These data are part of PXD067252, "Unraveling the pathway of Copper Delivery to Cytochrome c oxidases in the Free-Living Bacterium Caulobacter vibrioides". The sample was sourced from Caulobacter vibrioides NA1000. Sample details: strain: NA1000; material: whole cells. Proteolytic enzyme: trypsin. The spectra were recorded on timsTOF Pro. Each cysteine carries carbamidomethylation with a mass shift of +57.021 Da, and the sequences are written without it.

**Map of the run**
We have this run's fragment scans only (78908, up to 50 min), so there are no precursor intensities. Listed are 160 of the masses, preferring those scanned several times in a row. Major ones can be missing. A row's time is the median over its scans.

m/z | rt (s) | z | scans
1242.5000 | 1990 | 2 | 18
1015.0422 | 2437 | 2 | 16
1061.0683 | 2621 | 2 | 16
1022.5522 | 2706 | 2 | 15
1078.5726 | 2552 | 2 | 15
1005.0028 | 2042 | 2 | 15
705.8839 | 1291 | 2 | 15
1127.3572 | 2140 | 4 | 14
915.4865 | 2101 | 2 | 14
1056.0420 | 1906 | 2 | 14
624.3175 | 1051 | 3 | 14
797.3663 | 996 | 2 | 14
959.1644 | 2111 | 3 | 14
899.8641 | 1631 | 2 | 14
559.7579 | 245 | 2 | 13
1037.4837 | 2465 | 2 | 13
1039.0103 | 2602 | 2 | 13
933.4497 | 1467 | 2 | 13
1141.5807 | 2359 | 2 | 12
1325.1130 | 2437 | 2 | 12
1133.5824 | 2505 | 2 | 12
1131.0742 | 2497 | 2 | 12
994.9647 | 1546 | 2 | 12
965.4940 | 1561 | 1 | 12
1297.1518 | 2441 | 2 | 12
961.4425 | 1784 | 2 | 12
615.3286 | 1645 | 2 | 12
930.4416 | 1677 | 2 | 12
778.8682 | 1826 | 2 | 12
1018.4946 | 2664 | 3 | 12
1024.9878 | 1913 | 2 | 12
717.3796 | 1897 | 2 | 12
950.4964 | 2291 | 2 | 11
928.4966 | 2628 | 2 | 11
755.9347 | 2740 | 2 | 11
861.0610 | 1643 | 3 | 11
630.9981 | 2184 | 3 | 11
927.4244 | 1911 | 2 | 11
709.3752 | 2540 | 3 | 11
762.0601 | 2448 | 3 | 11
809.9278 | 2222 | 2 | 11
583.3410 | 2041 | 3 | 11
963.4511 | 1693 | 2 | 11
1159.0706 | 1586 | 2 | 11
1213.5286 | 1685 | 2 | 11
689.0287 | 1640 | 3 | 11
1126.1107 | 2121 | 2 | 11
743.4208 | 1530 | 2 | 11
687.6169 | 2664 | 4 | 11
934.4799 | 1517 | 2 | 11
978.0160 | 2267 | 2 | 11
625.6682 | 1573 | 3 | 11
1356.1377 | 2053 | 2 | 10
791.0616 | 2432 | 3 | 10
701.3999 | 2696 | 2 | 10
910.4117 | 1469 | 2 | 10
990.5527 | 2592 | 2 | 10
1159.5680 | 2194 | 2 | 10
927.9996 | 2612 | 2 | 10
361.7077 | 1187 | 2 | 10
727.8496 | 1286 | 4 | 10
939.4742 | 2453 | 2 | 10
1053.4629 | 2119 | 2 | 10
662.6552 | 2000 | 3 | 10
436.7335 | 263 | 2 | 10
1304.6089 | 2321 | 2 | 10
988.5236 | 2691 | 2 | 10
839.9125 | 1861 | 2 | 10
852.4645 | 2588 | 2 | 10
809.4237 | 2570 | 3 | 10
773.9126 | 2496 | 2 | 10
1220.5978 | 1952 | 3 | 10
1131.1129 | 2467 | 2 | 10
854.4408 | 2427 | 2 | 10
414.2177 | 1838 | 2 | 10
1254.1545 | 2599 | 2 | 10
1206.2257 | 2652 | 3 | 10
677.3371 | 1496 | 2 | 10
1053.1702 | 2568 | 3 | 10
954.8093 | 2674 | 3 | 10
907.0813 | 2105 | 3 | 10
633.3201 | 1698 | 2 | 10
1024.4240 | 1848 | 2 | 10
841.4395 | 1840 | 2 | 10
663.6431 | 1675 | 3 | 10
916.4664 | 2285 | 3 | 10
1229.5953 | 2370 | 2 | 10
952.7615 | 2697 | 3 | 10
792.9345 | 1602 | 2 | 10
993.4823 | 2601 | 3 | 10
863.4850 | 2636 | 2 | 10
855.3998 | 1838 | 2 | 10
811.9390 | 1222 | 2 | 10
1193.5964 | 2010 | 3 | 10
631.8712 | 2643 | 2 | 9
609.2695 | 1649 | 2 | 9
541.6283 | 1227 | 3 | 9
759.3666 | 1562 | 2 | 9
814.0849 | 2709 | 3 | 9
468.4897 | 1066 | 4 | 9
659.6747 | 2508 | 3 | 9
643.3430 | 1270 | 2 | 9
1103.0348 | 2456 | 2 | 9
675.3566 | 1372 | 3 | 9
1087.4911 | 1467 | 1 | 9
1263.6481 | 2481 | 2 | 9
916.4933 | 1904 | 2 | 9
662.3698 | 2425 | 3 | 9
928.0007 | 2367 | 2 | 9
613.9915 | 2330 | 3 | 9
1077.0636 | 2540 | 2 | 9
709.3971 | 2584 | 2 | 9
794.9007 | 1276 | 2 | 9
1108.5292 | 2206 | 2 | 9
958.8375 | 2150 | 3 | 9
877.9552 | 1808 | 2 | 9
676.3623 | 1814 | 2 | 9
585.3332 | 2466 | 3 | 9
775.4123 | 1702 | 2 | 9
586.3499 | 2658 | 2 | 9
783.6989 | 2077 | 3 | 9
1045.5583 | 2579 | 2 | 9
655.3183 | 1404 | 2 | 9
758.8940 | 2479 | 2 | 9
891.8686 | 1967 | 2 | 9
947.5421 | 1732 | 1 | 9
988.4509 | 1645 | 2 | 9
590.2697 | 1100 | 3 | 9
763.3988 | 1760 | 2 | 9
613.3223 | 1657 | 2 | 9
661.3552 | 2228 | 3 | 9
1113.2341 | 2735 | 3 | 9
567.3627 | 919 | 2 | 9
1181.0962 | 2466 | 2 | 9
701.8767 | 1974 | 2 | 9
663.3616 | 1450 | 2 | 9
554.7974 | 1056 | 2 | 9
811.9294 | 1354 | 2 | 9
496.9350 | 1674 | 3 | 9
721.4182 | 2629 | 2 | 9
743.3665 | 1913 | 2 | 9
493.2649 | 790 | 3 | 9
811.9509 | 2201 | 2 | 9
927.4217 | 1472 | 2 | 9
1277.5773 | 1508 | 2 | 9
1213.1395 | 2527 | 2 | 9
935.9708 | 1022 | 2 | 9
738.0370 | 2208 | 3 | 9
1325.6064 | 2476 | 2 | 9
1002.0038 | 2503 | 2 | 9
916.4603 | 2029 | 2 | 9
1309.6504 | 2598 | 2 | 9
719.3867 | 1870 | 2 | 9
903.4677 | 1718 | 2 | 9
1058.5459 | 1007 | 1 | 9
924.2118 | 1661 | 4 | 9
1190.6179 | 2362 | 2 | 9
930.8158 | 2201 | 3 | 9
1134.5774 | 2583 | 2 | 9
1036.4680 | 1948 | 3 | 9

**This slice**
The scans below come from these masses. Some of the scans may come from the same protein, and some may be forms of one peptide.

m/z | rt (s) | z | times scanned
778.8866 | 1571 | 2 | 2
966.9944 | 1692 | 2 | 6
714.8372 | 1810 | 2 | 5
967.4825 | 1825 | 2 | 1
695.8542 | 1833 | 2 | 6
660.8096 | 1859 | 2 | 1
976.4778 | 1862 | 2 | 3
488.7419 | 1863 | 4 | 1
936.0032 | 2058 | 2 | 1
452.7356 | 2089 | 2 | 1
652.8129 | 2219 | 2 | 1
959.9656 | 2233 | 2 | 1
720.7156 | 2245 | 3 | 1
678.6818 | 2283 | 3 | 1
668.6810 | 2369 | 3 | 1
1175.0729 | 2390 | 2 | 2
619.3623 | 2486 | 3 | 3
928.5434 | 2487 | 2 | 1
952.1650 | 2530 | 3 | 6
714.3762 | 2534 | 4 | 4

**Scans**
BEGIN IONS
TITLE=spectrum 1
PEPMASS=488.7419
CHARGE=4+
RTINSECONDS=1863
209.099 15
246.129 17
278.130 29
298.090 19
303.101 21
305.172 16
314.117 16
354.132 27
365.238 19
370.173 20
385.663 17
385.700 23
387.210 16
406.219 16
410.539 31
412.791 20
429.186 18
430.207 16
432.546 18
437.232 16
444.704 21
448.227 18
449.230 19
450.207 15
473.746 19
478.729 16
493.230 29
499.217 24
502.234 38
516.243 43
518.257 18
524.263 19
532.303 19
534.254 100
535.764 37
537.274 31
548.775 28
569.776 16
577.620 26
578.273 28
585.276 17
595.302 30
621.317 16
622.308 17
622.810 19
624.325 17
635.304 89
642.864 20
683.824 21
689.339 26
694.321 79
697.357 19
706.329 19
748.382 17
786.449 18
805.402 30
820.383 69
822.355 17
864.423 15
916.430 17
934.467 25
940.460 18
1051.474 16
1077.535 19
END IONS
Top candidate: WCLIHATHINATETER - 90%
Source protein: N-formimino-L-glutamate deiminase (CCNA_01012, A0A0H3C6Y1)
Peak assignments: 387.210 [internal CLI], 516.243 [y4-H2O+], 534.254 [y4+], 535.764 [y9++], 635.304 [y5+], 706.329 [y6+], 820.383 [y7+], 864.423 [b7-H2O+], 916.430 [y8-NH3+]

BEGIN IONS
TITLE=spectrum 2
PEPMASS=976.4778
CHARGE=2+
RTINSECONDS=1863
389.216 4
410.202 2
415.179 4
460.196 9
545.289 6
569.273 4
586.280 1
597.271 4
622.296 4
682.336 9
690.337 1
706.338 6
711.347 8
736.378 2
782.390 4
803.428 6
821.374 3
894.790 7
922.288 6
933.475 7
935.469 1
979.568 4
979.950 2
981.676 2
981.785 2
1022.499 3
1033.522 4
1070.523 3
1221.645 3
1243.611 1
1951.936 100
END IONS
Top candidate: WCLIHATHINATETER - 90%
Source protein: N-formimino-L-glutamate deiminase (CCNA_01012, A0A0H3C6Y1)
Peak assignments: 460.196 [b3+], 586.280 [y10++], 690.337 [y12++], 706.338 [y6+], 803.428 [y14++], 933.475 [y8+], 1070.523 [y9+], 1951.936 [p+]

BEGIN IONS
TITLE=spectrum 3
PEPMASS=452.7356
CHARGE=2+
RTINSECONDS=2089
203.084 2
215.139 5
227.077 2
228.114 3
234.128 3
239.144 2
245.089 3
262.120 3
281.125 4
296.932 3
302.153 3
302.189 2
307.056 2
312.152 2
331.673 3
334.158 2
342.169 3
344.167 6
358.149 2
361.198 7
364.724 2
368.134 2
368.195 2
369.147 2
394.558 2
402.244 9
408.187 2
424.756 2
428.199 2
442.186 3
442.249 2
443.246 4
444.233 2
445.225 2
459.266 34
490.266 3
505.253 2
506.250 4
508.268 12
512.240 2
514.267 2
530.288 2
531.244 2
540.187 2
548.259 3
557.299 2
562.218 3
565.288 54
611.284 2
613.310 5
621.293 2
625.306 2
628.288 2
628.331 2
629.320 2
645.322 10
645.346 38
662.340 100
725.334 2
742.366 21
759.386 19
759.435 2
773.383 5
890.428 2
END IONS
Top candidate: LEPGFWR - 95%
Source protein: YjgP/YjgQ family membrane permease (CCNA_01761, A0A0H3C7C4)
Peak assignments: 215.139 [a2+], 331.673 [y5++], 334.158 [internal FW], 361.198 [y2+], 508.268 [y3+], 548.259 [y4-NH3+], 565.288 [y4+], 662.340 [y5+]
Probable second peptide in the scan: FNWGNLR, 2+, precursor 453.73. Ions: 262.120 [b2+], 402.244 [y3+], 459.266 [y4+], 645.346 [y5+], 759.386 [y6+]

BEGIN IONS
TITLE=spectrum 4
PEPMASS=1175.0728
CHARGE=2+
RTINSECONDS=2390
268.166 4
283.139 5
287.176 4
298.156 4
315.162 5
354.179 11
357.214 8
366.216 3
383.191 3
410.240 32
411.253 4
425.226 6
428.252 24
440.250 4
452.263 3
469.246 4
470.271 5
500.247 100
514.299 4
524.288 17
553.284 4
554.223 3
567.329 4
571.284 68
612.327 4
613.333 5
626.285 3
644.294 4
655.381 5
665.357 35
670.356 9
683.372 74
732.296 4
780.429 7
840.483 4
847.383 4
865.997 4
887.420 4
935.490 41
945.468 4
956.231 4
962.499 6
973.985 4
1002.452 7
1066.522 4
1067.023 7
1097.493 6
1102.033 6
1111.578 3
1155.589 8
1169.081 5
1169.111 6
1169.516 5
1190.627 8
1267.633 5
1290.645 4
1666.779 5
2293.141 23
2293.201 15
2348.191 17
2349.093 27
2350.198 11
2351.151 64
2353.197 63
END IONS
Top candidate: AAATLPSAPPMMQM[Oxidation]PPAVAPNAAQ - 80%
Source protein: Conserved hypothetical membrane protein (CCNA_01724, A0A0H3C8N5), if the peptide is right
Peak assignments: 268.166 [internal PAV], 283.139 [internal APN], 315.162 [b4+], 354.179 [internal APNA], 357.214 [internal AATL], 410.240 [b5-H2O+], 428.252 [b5+], 500.247 [y5+], 571.284 [y6+], 612.327 [b7+], 655.381 [a8+], 665.357 [b8-H2O+], 670.356 [y7+], 683.372 [b8+], 780.429 [b9+], 935.490 [y10+], 1267.633 [b13+], 1666.779 [y16+]

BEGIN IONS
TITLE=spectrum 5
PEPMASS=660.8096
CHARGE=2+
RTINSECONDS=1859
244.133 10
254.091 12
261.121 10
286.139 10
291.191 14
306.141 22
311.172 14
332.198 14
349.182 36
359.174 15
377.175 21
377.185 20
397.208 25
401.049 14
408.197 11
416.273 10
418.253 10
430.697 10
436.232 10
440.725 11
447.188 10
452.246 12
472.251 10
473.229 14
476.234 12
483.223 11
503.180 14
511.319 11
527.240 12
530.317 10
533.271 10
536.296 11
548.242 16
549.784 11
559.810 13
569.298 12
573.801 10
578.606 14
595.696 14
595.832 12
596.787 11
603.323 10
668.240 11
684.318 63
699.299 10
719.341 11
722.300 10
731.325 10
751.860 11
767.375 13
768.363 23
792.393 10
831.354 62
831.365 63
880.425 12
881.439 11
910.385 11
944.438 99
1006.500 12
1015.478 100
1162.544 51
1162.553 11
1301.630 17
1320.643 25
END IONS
Top candidate: SAFALM[Oxidation]DTASYK - 99%
Source protein: Conserved hypothetical membrane protein (CCNA_01724, A0A0H3C8N5)
Peak assignments: 306.141 [b3+], 332.198 [internal FAL], 359.174 [b4-H2O+], 377.185 [b4+], 397.208 [y3+], 447.188 [internal ALM[Oxidation]D], 472.251 [b5-H2O+], 569.298 [y5+], 684.318 [y6+], 831.354 [y7+], 944.438 [y8+], 1015.478 [y9+], 1162.544 [y10+]

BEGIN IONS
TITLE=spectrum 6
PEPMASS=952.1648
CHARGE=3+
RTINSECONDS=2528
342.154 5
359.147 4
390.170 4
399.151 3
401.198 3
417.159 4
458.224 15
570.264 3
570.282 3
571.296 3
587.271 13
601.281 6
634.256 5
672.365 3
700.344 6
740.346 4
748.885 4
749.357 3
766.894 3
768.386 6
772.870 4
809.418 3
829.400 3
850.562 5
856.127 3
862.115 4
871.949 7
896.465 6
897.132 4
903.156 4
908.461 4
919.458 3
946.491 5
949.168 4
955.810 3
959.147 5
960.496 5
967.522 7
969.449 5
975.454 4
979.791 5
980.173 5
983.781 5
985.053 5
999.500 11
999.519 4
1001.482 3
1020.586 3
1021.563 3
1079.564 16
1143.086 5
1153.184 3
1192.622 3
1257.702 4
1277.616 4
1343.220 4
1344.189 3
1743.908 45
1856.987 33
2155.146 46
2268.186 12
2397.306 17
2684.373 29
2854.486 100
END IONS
Top candidate: AVTGEELDAILPLAAGGPVHMHVAEQTK - 90%
Source protein: N-formimino-L-glutamate deiminase (CCNA_01012, A0A0H3C6Y1)
Peak assignments: 417.159 [internal TGEE], 458.224 [b5+], 587.271 [b6+], 700.344 [b7+], 766.894 [y15++], 871.949 [y17++], 946.491 [p-NH3+++], 985.053 [y19++], 999.500 [b10+], 2155.146 [y21+], 2268.186 [y22+], 2397.306 [y23+], 2684.373 [y26+], 2854.486 [p+]

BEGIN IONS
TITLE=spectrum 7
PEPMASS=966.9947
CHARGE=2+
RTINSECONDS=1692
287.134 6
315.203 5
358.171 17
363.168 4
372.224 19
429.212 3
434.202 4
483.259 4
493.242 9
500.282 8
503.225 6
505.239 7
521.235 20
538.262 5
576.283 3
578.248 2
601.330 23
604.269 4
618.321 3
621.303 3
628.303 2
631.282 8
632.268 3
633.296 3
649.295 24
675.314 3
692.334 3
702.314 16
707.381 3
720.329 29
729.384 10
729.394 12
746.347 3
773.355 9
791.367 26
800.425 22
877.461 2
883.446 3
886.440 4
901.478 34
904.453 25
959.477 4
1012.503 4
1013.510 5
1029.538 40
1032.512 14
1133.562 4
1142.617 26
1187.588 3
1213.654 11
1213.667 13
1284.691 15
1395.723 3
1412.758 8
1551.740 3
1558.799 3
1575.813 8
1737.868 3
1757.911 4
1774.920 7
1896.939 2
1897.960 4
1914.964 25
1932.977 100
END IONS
Top candidate: ASQAYQAALQTAQTQGPAK - 99%
Source protein: Conserved hypothetical membrane protein (CCNA_01724, A0A0H3C8N5)
Peak assignments: 287.134 [b3+], 315.203 [y3+], 358.171 [b4+], 363.168 [internal QAY], 372.224 [y4+], 429.212 [internal QTAQ], 434.202 [internal AYQA], 483.259 [y5-NH3+], 493.242 [a5+], 500.282 [y5+], 503.225 [b5-H2O+], 521.235 [b5+], 601.330 [y6+], 621.303 [a6+], 631.282 [b6-H2O+], 632.268 [b6-NH3+], 649.295 [b6+], 692.334 [a7+], 702.314 [b7-H2O+], 720.329 [b7+], 729.394 [y7+], 773.355 [b8-H2O+], 791.367 [b8+], 800.425 [y8+], 886.440 [b9-H2O+], 901.478 [y9+], 904.453 [b9+], 1012.503 [y10-NH3+], 1013.510 [y10-NH3+ M+1], 1029.538 [y10+], 1032.512 [b10+], 1133.562 [b11+], 1142.617 [y11+], 1213.654 [y12+], 1284.691 [y13+], 1395.723 [y14-NH3+], 1412.758 [y14+], 1558.799 [y15-NH3+], 1575.813 [y15+], 1774.920 [y17+], 1932.977 [p+]

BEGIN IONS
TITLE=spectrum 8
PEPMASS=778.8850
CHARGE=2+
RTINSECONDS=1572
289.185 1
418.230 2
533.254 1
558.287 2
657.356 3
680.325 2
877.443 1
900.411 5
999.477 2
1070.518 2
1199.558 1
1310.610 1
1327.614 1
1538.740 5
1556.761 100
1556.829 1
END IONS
Top candidate: KTQEAVGYFDEAAK - 99%
Source protein: Conserved hypothetical membrane protein (CCNA_01724, A0A0H3C8N5)
Peak assignments: 289.185 [y3+], 418.230 [y4+], 533.254 [y5+], 558.287 [b5+], 657.356 [b6+], 680.325 [y6+], 877.443 [b8+], 900.411 [y8+], 999.477 [y9+], 1070.518 [y10+], 1199.558 [y11+], 1327.614 [y12+], 1556.761 [p+]

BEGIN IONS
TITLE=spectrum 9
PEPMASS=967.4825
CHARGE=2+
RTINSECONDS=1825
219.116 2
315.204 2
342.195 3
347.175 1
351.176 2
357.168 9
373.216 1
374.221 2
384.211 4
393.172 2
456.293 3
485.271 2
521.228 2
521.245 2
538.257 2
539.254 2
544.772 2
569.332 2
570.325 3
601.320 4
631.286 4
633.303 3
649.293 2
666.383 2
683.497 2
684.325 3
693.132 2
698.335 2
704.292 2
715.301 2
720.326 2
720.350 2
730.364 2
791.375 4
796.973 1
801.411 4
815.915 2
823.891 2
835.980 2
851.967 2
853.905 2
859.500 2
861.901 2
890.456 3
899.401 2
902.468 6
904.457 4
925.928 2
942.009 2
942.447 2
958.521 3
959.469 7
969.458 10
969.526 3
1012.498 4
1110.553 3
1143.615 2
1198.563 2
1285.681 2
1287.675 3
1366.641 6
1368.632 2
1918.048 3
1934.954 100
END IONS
Top candidate: ASQAYQAALQTAQ[Deamidated]TQGPAK - 40%; alternatively ASQAYQAALQTAQTQ[Deamidated]GPAK - 35%
The doubt is over which residue is modified.
Source protein: Conserved hypothetical membrane protein (CCNA_01724, A0A0H3C8N5), if the peptide is right
Peak assignments (best match): 315.204 [y3+], 521.228 [b5+], 601.320 [y6+], 631.286 [b6-H2O+], 649.293 [b6+], 720.326 [b7+], 730.364 [y7+], 791.375 [b8+], 801.411 [y8+], 815.915 [y16-NH3++], 902.468 [y9+], 904.457 [b9+], 1012.498 [y10-H2O+], 1143.615 [y11+], 1285.681 [y13+]

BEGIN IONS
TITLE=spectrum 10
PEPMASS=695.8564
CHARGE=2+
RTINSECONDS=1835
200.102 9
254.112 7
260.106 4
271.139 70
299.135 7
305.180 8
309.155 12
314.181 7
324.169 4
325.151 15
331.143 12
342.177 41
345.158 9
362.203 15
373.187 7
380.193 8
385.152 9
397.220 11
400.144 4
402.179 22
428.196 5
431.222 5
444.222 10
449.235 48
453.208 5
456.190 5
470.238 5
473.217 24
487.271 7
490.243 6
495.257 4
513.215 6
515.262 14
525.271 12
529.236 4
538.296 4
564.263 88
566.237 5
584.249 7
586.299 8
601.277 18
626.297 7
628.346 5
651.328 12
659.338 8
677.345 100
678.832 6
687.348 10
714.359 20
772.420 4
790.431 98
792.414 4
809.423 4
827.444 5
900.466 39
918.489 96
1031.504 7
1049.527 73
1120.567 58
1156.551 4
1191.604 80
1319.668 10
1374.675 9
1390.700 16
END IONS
Top candidate: AQAAMQLIDSGSAK - 99%
Source protein: Conserved hypothetical membrane protein (CCNA_01724, A0A0H3C8N5)
Peak assignments: 200.102 [b2+], 254.112 [b3-NH3+], 260.106 [internal MQ], 271.139 [b3+], 305.180 [y3+], 314.181 [a4+], 324.169 [b4-H2O+], 325.151 [b4-NH3+], 331.143 [internal AMQ], 342.177 [b4+], 362.203 [y4+], 373.187 [internal MQL], 402.179 [internal QAAM], 431.222 [y5-H2O+], 449.235 [y5+], 456.190 [b5-NH3+], 473.217 [b5+], 525.271 [y10++], 564.263 [y6+], 584.249 [b6-NH3+], 601.277 [b6+], 651.328 [y13-H2O++], 659.338 [y7-H2O+], 677.345 [y7+], 714.359 [b7+], 772.420 [y8-H2O+], 790.431 [y8+], 827.444 [b8+], 918.489 [y9+], 1049.527 [y10+], 1120.567 [y11+], 1191.604 [y12+], 1319.668 [y13+], 1390.700 [p+]

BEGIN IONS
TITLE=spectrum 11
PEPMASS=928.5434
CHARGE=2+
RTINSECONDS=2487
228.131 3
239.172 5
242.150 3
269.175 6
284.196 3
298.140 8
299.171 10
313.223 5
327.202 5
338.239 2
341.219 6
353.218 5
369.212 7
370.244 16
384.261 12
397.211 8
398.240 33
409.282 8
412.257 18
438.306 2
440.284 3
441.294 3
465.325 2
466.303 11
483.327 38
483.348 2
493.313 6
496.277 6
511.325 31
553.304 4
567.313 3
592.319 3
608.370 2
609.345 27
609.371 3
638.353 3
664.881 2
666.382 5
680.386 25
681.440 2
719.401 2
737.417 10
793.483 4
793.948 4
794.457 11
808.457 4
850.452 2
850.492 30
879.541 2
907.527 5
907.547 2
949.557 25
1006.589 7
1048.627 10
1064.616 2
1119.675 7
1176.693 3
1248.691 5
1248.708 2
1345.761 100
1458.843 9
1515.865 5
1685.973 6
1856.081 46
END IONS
Top candidate: GIVAGLPEAVVGIAPHSLR - 99%
Source protein: N-formimino-L-glutamate deiminase (CCNA_01012, A0A0H3C6Y1)
Peak assignments: 242.150 [internal AGL], 284.196 [internal IVA], 298.140 [internal PEA], 313.223 [a4+], 327.202 [internal AVVG], 341.219 [b4+], 370.244 [a5+], 397.211 [internal GLPE], 398.240 [b5+], 483.327 [a6+], 493.313 [b6-H2O+], 496.277 [internal PEAVV], 511.325 [b6+], 592.319 [y5-NH3+], 608.370 [b7+], 609.345 [y5+], 680.386 [y6+], 719.401 [b8-H2O+], 737.417 [b8+], 793.948 [y16++], 808.457 [b9+], 850.492 [y8+], 907.527 [b10+], 949.557 [y9+], 1006.589 [b11+], 1048.627 [y10+], 1119.675 [y11+], 1176.693 [b13+], 1248.708 [y12+], 1345.761 [y13+], 1458.843 [y14+], 1515.865 [y15+], 1685.973 [y17+], 1856.081 [p+]

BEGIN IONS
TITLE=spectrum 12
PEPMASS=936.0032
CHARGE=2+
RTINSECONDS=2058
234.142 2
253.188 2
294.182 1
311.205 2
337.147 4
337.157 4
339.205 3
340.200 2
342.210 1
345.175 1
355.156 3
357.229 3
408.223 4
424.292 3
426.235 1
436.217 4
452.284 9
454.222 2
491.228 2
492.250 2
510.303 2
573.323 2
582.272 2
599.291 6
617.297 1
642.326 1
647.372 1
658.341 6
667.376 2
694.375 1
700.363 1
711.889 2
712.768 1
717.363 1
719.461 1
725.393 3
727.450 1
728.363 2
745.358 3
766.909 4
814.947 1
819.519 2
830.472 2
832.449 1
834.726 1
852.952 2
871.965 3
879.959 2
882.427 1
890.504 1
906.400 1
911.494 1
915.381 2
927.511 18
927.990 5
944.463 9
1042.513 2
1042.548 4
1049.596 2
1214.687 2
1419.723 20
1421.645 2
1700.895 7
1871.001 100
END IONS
Top candidate: LGPALPGLGNVHSHAFQR - 90%
Source protein: N-formimino-L-glutamate deiminase (CCNA_01012, A0A0H3C6Y1)
Peak assignments: 311.205 [a4+], 339.205 [b4+], 424.292 [a5+], 452.284 [b5+], 658.341 [y5+], 766.909 [y14++], 882.427 [y7+], 890.504 [b10+], 1419.723 [y13+], 1700.895 [y16+], 1871.001 [p+]

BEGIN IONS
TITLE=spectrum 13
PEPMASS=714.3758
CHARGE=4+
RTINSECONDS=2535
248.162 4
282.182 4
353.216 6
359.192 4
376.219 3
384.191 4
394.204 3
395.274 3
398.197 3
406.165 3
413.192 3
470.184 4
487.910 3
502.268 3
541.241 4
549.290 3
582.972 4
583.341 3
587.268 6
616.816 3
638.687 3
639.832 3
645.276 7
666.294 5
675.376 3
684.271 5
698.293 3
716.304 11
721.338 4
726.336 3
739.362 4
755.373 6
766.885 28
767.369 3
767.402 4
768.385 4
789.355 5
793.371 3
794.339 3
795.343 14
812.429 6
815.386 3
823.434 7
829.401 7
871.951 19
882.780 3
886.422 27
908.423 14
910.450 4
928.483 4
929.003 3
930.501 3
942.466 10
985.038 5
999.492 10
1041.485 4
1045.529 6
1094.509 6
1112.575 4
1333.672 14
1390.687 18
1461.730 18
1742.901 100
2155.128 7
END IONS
Same neutral mass as scan 6, at another charge and at about the same time. Shared peaks include that scan's b6+, b10+, y15++, y17++, y19++ and y21+.
Top candidate: AVTGEELDAILPLAAGGPVHMHVAEQTK - 99%
Source protein: N-formimino-L-glutamate deiminase (CCNA_01012, A0A0H3C6Y1)
Peak assignments: 248.162 [y2+], 282.182 [internal PLA], 353.216 [internal PLAA], 359.192 [y3-NH3+], 376.219 [y3+], 398.197 [y7-NH3++], 406.165 [internal HMH], 487.910 [y14+++], 549.290 [y16+++], 587.268 [b6+], 675.376 [y6+], 766.885 [y15++], 812.429 [y7+], 815.386 [b8+], 823.434 [y16++], 871.951 [y17++], 886.422 [b9+], 928.483 [y18++], 985.038 [y19++], 999.492 [b10+], 1112.575 [b11+], 1333.672 [y12+], 1390.687 [y13+], 1461.730 [y14+], 1742.901 [y17+], 2155.128 [y21+]

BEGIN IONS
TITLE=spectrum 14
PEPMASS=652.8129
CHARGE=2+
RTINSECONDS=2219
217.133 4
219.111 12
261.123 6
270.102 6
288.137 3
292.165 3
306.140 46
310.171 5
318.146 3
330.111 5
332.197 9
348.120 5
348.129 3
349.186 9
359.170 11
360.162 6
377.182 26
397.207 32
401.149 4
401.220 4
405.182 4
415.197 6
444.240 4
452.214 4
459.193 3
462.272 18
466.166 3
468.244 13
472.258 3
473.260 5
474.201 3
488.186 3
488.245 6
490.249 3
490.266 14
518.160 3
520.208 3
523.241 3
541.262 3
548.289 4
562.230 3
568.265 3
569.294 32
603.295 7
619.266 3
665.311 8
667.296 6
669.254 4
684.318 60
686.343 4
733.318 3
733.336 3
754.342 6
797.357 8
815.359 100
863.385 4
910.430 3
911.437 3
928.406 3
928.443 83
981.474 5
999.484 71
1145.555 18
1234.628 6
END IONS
Compared with scan 5, the neutral mass is about 15.99 Da lighter. The peaks in common include scan 5's b3+, b4+, y3+, y5+ and y6+. Shifted by that mass: scan 5's y7+ to 815.359, y8+ to 928.443, y9+ to 999.484.
Top candidate: SAFALMDTASYK - 99%
Source protein: Conserved hypothetical membrane protein (CCNA_01724, A0A0H3C8N5)
Peak assignments: 219.111 [internal AF], 288.137 [b3-H2O+], 292.165 [y2-H2O+], 306.140 [b3+], 330.111 [internal MDT-H2O], 332.197 [internal FAL], 348.120 [internal MDT], 349.186 [a4+], 359.170 [b4-H2O+], 377.182 [b4+], 397.207 [y3+], 462.272 [a5+], 468.244 [y4+], 472.258 [b5-H2O+], 490.266 [b5+], 569.294 [y5+], 603.295 [b6-H2O+], 667.296 [y6-NH3+], 684.318 [y6+], 797.357 [y7-H2O+], 815.359 [y7+], 910.430 [y8-H2O+], 911.437 [y8-H2O+ M+1], 928.443 [y8+], 981.474 [y9-H2O+], 999.484 [y9+]

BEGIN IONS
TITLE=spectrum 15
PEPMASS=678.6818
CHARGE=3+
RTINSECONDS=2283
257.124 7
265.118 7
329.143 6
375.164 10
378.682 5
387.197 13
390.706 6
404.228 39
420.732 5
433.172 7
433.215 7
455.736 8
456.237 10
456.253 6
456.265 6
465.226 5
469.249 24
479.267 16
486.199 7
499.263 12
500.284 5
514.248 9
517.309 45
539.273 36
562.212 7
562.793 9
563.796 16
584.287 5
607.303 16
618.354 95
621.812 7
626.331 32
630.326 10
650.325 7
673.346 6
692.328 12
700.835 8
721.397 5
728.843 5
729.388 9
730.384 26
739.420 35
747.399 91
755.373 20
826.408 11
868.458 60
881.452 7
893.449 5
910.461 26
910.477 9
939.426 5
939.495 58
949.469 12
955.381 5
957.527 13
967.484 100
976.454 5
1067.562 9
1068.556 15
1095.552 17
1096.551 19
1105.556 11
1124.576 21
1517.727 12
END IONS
Top candidate: LFHDLLEAQGYETLQTR - 99%
Source protein: Response regulator receiver protein DivK (divK, A0A0H3C9D0)
Peak assignments: 257.124 [b4++], 329.143 [internal EAQ], 387.197 [y3-NH3+], 404.228 [y3+], 455.736 [y7++], 500.284 [y4-NH3+], 517.309 [y4+], 539.273 [y9-H2O++], 562.793 [b10++], 618.354 [y5+], 626.331 [b5+], 721.397 [b6-H2O+], 729.388 [y6-H2O+], 730.384 [y6-NH3+], 739.420 [b6+], 747.399 [y6+], 868.458 [b7+], 893.449 [y7-NH3+], 910.461 [y7+], 939.495 [b8+], 949.469 [y8-H2O+], 967.484 [y8+], 1067.562 [b9+], 1095.552 [y9+], 1096.551 [y9+ M+1], 1124.576 [b10+], 1517.727 [b13+]

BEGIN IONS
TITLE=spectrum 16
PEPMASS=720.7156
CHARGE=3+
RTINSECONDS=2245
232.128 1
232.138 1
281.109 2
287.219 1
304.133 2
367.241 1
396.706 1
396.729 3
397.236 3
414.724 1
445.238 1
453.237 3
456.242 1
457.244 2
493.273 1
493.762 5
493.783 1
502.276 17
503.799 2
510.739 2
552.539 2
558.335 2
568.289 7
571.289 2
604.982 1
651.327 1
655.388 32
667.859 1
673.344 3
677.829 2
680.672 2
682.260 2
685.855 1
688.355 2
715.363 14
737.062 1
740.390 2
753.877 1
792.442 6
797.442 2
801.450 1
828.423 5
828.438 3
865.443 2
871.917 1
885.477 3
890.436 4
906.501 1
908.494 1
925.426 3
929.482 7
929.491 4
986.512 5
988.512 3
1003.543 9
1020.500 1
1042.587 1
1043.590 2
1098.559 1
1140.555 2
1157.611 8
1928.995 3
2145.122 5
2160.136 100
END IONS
Top candidate: RGAPADFLTLDPNHPNLVGR - 99%
Source protein: N-formimino-L-glutamate deiminase (CCNA_01012, A0A0H3C6Y1)
Peak assignments: 232.138 [y2+], 396.729 [y7++], 414.724 [b8++], 445.238 [y8-NH3++], 456.242 [b9-H2O++], 493.762 [y9-NH3++], 502.276 [y9++], 558.335 [y5+], 568.289 [b6+], 655.388 [y6+], 673.344 [internal PNHPNL], 715.363 [b7+], 792.442 [y7+], 828.438 [b8+], 906.501 [y8+], 929.482 [b9+], 986.512 [y9-NH3+], 1003.543 [y9+], 1042.587 [b10+], 1043.590 [b10+ M+1], 1140.555 [b11-NH3+], 1157.611 [b11+], 1928.995 [b18+], 2160.136 [p+]

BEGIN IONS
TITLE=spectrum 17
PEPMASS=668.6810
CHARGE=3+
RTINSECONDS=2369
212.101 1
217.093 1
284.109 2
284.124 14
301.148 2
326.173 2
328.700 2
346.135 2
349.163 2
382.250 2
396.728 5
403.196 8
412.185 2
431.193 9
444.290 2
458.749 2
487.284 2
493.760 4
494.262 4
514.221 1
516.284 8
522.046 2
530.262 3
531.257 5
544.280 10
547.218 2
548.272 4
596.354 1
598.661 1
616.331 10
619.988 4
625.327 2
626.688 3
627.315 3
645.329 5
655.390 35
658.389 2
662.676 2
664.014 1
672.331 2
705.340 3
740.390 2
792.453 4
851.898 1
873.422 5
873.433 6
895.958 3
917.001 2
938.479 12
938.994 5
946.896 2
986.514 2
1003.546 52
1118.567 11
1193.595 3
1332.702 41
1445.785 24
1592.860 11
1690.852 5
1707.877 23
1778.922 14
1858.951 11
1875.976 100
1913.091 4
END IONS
Relative to scan 16, this peptide measures about 156.10 Da lighter. Shared peaks include scan 16's y6+, y7+, y7++ and y9+. Shifted by that mass: scan 16's b6+ to 412.185 (b5+ here), b8+ to 672.331 (b7+ here).
Top candidate: GAPADFLTLDPNHPNLVGR - 99%
Source protein: N-formimino-L-glutamate deiminase (CCNA_01012, A0A0H3C6Y1)
Peak assignments: 284.124 [internal PAD], 326.173 [internal LDP], 349.163 [internal PNH], 396.728 [y7++], 412.185 [b5+], 431.193 [internal PADF], 444.290 [y4+], 493.760 [y9-NH3++], 494.262 [y9-NH3++ M+1], 544.280 [internal PADFL], 616.331 [y11++], 645.329 [internal PADFLT], 655.390 [y6+], 662.676 [p-H2O+++], 672.331 [b7+], 792.453 [y7+], 938.479 [y17++], 986.514 [y9-NH3+], 1003.546 [y9+], 1118.567 [y10+], 1332.702 [y12+], 1445.785 [y13+], 1592.860 [y14+], 1690.852 [y15-NH3+], 1707.877 [y15+], 1778.922 [y16+], 1858.951 [y17-NH3+], 1875.976 [y17+]

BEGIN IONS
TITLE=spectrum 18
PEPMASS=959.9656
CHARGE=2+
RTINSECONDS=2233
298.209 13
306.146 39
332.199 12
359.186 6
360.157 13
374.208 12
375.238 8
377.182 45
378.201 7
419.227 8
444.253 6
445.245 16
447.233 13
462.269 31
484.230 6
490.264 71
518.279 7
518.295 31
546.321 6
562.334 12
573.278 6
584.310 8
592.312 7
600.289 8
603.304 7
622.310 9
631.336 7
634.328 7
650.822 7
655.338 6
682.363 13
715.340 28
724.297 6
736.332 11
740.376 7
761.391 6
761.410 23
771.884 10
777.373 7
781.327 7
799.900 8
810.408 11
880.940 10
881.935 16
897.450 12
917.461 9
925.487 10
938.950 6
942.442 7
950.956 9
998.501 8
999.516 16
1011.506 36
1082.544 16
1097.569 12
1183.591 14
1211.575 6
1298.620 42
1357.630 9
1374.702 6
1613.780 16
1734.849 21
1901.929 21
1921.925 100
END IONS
Against scan 14, this peptide measures about 614.31 Da heavier. Shared peaks include scan 14's b3+, b4+ and b5+. Moved by the same mass: that scan's y3+ to 1011.506 (y8+ here), y4+ to 1082.544 (y9+ here), y5+ to 1183.591 (y10+ here), y6+ to 1298.620 (y11+ here), y9+ to 1613.780 (y14+ here).
Top candidate: SAFALMDTASYKDIETR - 99%
Source protein: Conserved hypothetical membrane protein (CCNA_01724, A0A0H3C8N5)
Peak assignments: 306.146 [b3+], 332.199 [internal FAL], 360.157 [internal LMD], 377.182 [b4+], 462.269 [a5+], 490.264 [b5+], 518.295 [y4+], 592.312 [y10++], 603.304 [b6-H2O+], 715.340 [y12++], 736.332 [b7+], 761.410 [y6+], 771.884 [y13++], 880.940 [y15++], 950.956 [p-H2O++], 1011.506 [y8+], 1082.544 [y9+], 1183.591 [y10+], 1298.620 [y11+], 1613.780 [y14+]
Probable second peptide in the scan: ALLYTEMVTSGAVVHGDR, 2+, precursor 959.99. Ions: 682.363 [y6+], 897.450 [y9+], 998.501 [y10+], 1097.569 [y11+], 1734.849 [y16+]

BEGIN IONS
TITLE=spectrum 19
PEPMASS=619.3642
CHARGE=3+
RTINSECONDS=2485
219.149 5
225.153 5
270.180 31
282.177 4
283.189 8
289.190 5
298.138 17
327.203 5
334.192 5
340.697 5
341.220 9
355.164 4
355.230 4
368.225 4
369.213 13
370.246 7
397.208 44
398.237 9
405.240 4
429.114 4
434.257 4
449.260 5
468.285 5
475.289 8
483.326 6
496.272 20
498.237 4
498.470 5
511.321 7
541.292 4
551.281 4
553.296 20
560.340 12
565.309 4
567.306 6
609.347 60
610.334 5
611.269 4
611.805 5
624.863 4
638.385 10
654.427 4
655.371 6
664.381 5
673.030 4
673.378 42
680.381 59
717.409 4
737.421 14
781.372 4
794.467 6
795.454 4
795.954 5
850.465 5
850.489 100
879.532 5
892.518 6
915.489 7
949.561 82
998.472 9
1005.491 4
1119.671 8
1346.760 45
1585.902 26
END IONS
Same neutral mass as scan 11, at another charge and at about the same time. Shared peaks include scan 11's b5+, b6+, b8+, y5+, y6+, y8+, y9+ and y11+.
Top candidate: GIVAGLPEAVVGIAPHSLR - 99%
Source protein: N-formimino-L-glutamate deiminase (CCNA_01012, A0A0H3C6Y1)
Peak assignments: 270.180 [b3+], 327.203 [internal AVVG], 340.697 [y6++], 341.220 [b4+], 370.246 [a5+], 397.208 [internal GLPE], 398.237 [b5+], 475.289 [y9++], 511.321 [b6+], 553.296 [internal PEAVVG], 560.340 [y11++], 609.347 [y5+], 624.863 [y12++], 664.381 [y13-H2O++], 673.378 [y13++], 680.381 [y6+], 737.421 [b8+], 850.489 [y8+], 949.561 [y9+], 1119.671 [y11+]

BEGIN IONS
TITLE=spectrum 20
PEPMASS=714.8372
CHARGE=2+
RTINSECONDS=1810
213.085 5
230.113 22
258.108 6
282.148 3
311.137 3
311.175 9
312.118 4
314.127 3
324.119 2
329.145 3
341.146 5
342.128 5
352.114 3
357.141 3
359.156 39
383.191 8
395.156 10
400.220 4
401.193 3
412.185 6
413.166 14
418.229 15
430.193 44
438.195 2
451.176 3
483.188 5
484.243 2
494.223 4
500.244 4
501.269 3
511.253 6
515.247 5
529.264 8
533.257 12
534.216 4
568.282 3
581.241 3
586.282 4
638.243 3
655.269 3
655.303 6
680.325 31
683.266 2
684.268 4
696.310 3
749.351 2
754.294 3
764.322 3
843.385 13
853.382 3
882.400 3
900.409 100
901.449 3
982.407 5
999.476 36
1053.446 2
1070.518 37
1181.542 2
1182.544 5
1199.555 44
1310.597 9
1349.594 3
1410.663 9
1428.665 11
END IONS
Compared with scan 8, the neutral mass is about 128.10 Da lighter. Recurring here: that scan's y4+, y5+, y6+, y8+, y9+, y10+ and y11+. Moved by the same mass: scan 8's b5+ to 430.193 (b4+ here), b6+ to 529.264 (b5+ here), b8+ to 749.351 (b7+ here).
Top candidate: TQEAVGYFDEAAK - 99%
Source protein: Conserved hypothetical membrane protein (CCNA_01724, A0A0H3C8N5)
Peak assignments: 213.085 [b2-NH3+], 230.113 [b2+], 258.108 [internal QE], 311.137 [internal YF], 329.145 [internal QEA], 341.146 [b3-H2O+], 342.128 [b3-NH3+], 359.156 [b3+], 400.220 [y4-H2O+], 412.185 [b4-H2O+], 413.166 [b4-NH3+], 418.229 [y4+], 430.193 [b4+], 483.188 [internal GYFD], 500.244 [y9++], 501.269 [a5+], 511.253 [b5-H2O+], 515.247 [y5-H2O+], 529.264 [b5+], 533.257 [y5+], 586.282 [b6+], 655.303 [y12-H2O++], 680.325 [y6+], 749.351 [b7+], 843.385 [y7+], 882.400 [y8-H2O+], 900.409 [y8+], 999.476 [y9+], 1070.518 [y10+], 1181.542 [y11-H2O+], 1182.544 [y11-NH3+], 1199.555 [y11+], 1310.597 [y12-NH3+], 1428.665 [p+]

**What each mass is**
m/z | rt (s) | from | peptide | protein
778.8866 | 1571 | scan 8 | KTQEAVGYFDEAAK | Conserved hypothetical membrane protein (A0A0H3C8N5)
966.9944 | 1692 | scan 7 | ASQAYQAALQTAQTQGPAK | Conserved hypothetical membrane protein (A0A0H3C8N5)
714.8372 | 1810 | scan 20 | TQEAVGYFDEAAK | Conserved hypothetical membrane protein (A0A0H3C8N5)
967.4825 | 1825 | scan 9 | ASQAYQAALQTAQ[Deamidated]TQGPAK (only a guess) | Conserved hypothetical membrane protein (A0A0H3C8N5), if the peptide is right
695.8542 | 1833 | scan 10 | AQAAMQLIDSGSAK | Conserved hypothetical membrane protein (A0A0H3C8N5)
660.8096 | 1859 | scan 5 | SAFALM[Oxidation]DTASYK | Conserved hypothetical membrane protein (A0A0H3C8N5)
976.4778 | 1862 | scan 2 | WCLIHATHINATETER | N-formimino-L-glutamate deiminase (A0A0H3C6Y1)
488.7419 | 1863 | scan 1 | WCLIHATHINATETER | N-formimino-L-glutamate deiminase (A0A0H3C6Y1)
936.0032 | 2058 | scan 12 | LGPALPGLGNVHSHAFQR | N-formimino-L-glutamate deiminase (A0A0H3C6Y1)
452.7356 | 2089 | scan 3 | LEPGFWR | YjgP/YjgQ family membrane permease (A0A0H3C7C4)
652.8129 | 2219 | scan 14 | SAFALMDTASYK | Conserved hypothetical membrane protein (A0A0H3C8N5)
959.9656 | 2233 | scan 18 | SAFALMDTASYKDIETR | Conserved hypothetical membrane protein (A0A0H3C8N5)
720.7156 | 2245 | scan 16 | RGAPADFLTLDPNHPNLVGR | N-formimino-L-glutamate deiminase (A0A0H3C6Y1)
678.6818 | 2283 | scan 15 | LFHDLLEAQGYETLQTR | divK
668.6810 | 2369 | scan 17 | GAPADFLTLDPNHPNLVGR | N-formimino-L-glutamate deiminase (A0A0H3C6Y1)
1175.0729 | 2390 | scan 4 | AAATLPSAPPMMQM[Oxidation]PPAVAPNAAQ (uncertain) | Conserved hypothetical membrane protein (A0A0H3C8N5), if the peptide is right
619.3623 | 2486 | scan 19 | GIVAGLPEAVVGIAPHSLR | N-formimino-L-glutamate deiminase (A0A0H3C6Y1)
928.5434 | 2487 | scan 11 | GIVAGLPEAVVGIAPHSLR | N-formimino-L-glutamate deiminase (A0A0H3C6Y1)
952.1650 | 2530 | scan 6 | AVTGEELDAILPLAAGGPVHMHVAEQTK | N-formimino-L-glutamate deiminase (A0A0H3C6Y1)
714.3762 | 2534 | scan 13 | AVTGEELDAILPLAAGGPVHMHVAEQTK | N-formimino-L-glutamate deiminase (A0A0H3C6Y1)

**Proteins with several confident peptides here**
- Scans 1, 2, 6, 11, 12, 13, 16, 17 and 19: 6 peptides of N-formimino-L-glutamate deiminase (CCNA_01012, A0A0H3C6Y1). These scans cover residues 53-70, 200-246, 273-288 and 389-408 of its 459 residues.
- Scans 5, 7, 8, 10, 14, 18 and 20: 6 peptides of Conserved hypothetical membrane protein (CCNA_01724, A0A0H3C8N5). These scans cover residues 56-74, 107-120, 135-151 and 206-219 of its 250 residues. Scans 4 and 9 may belong here too.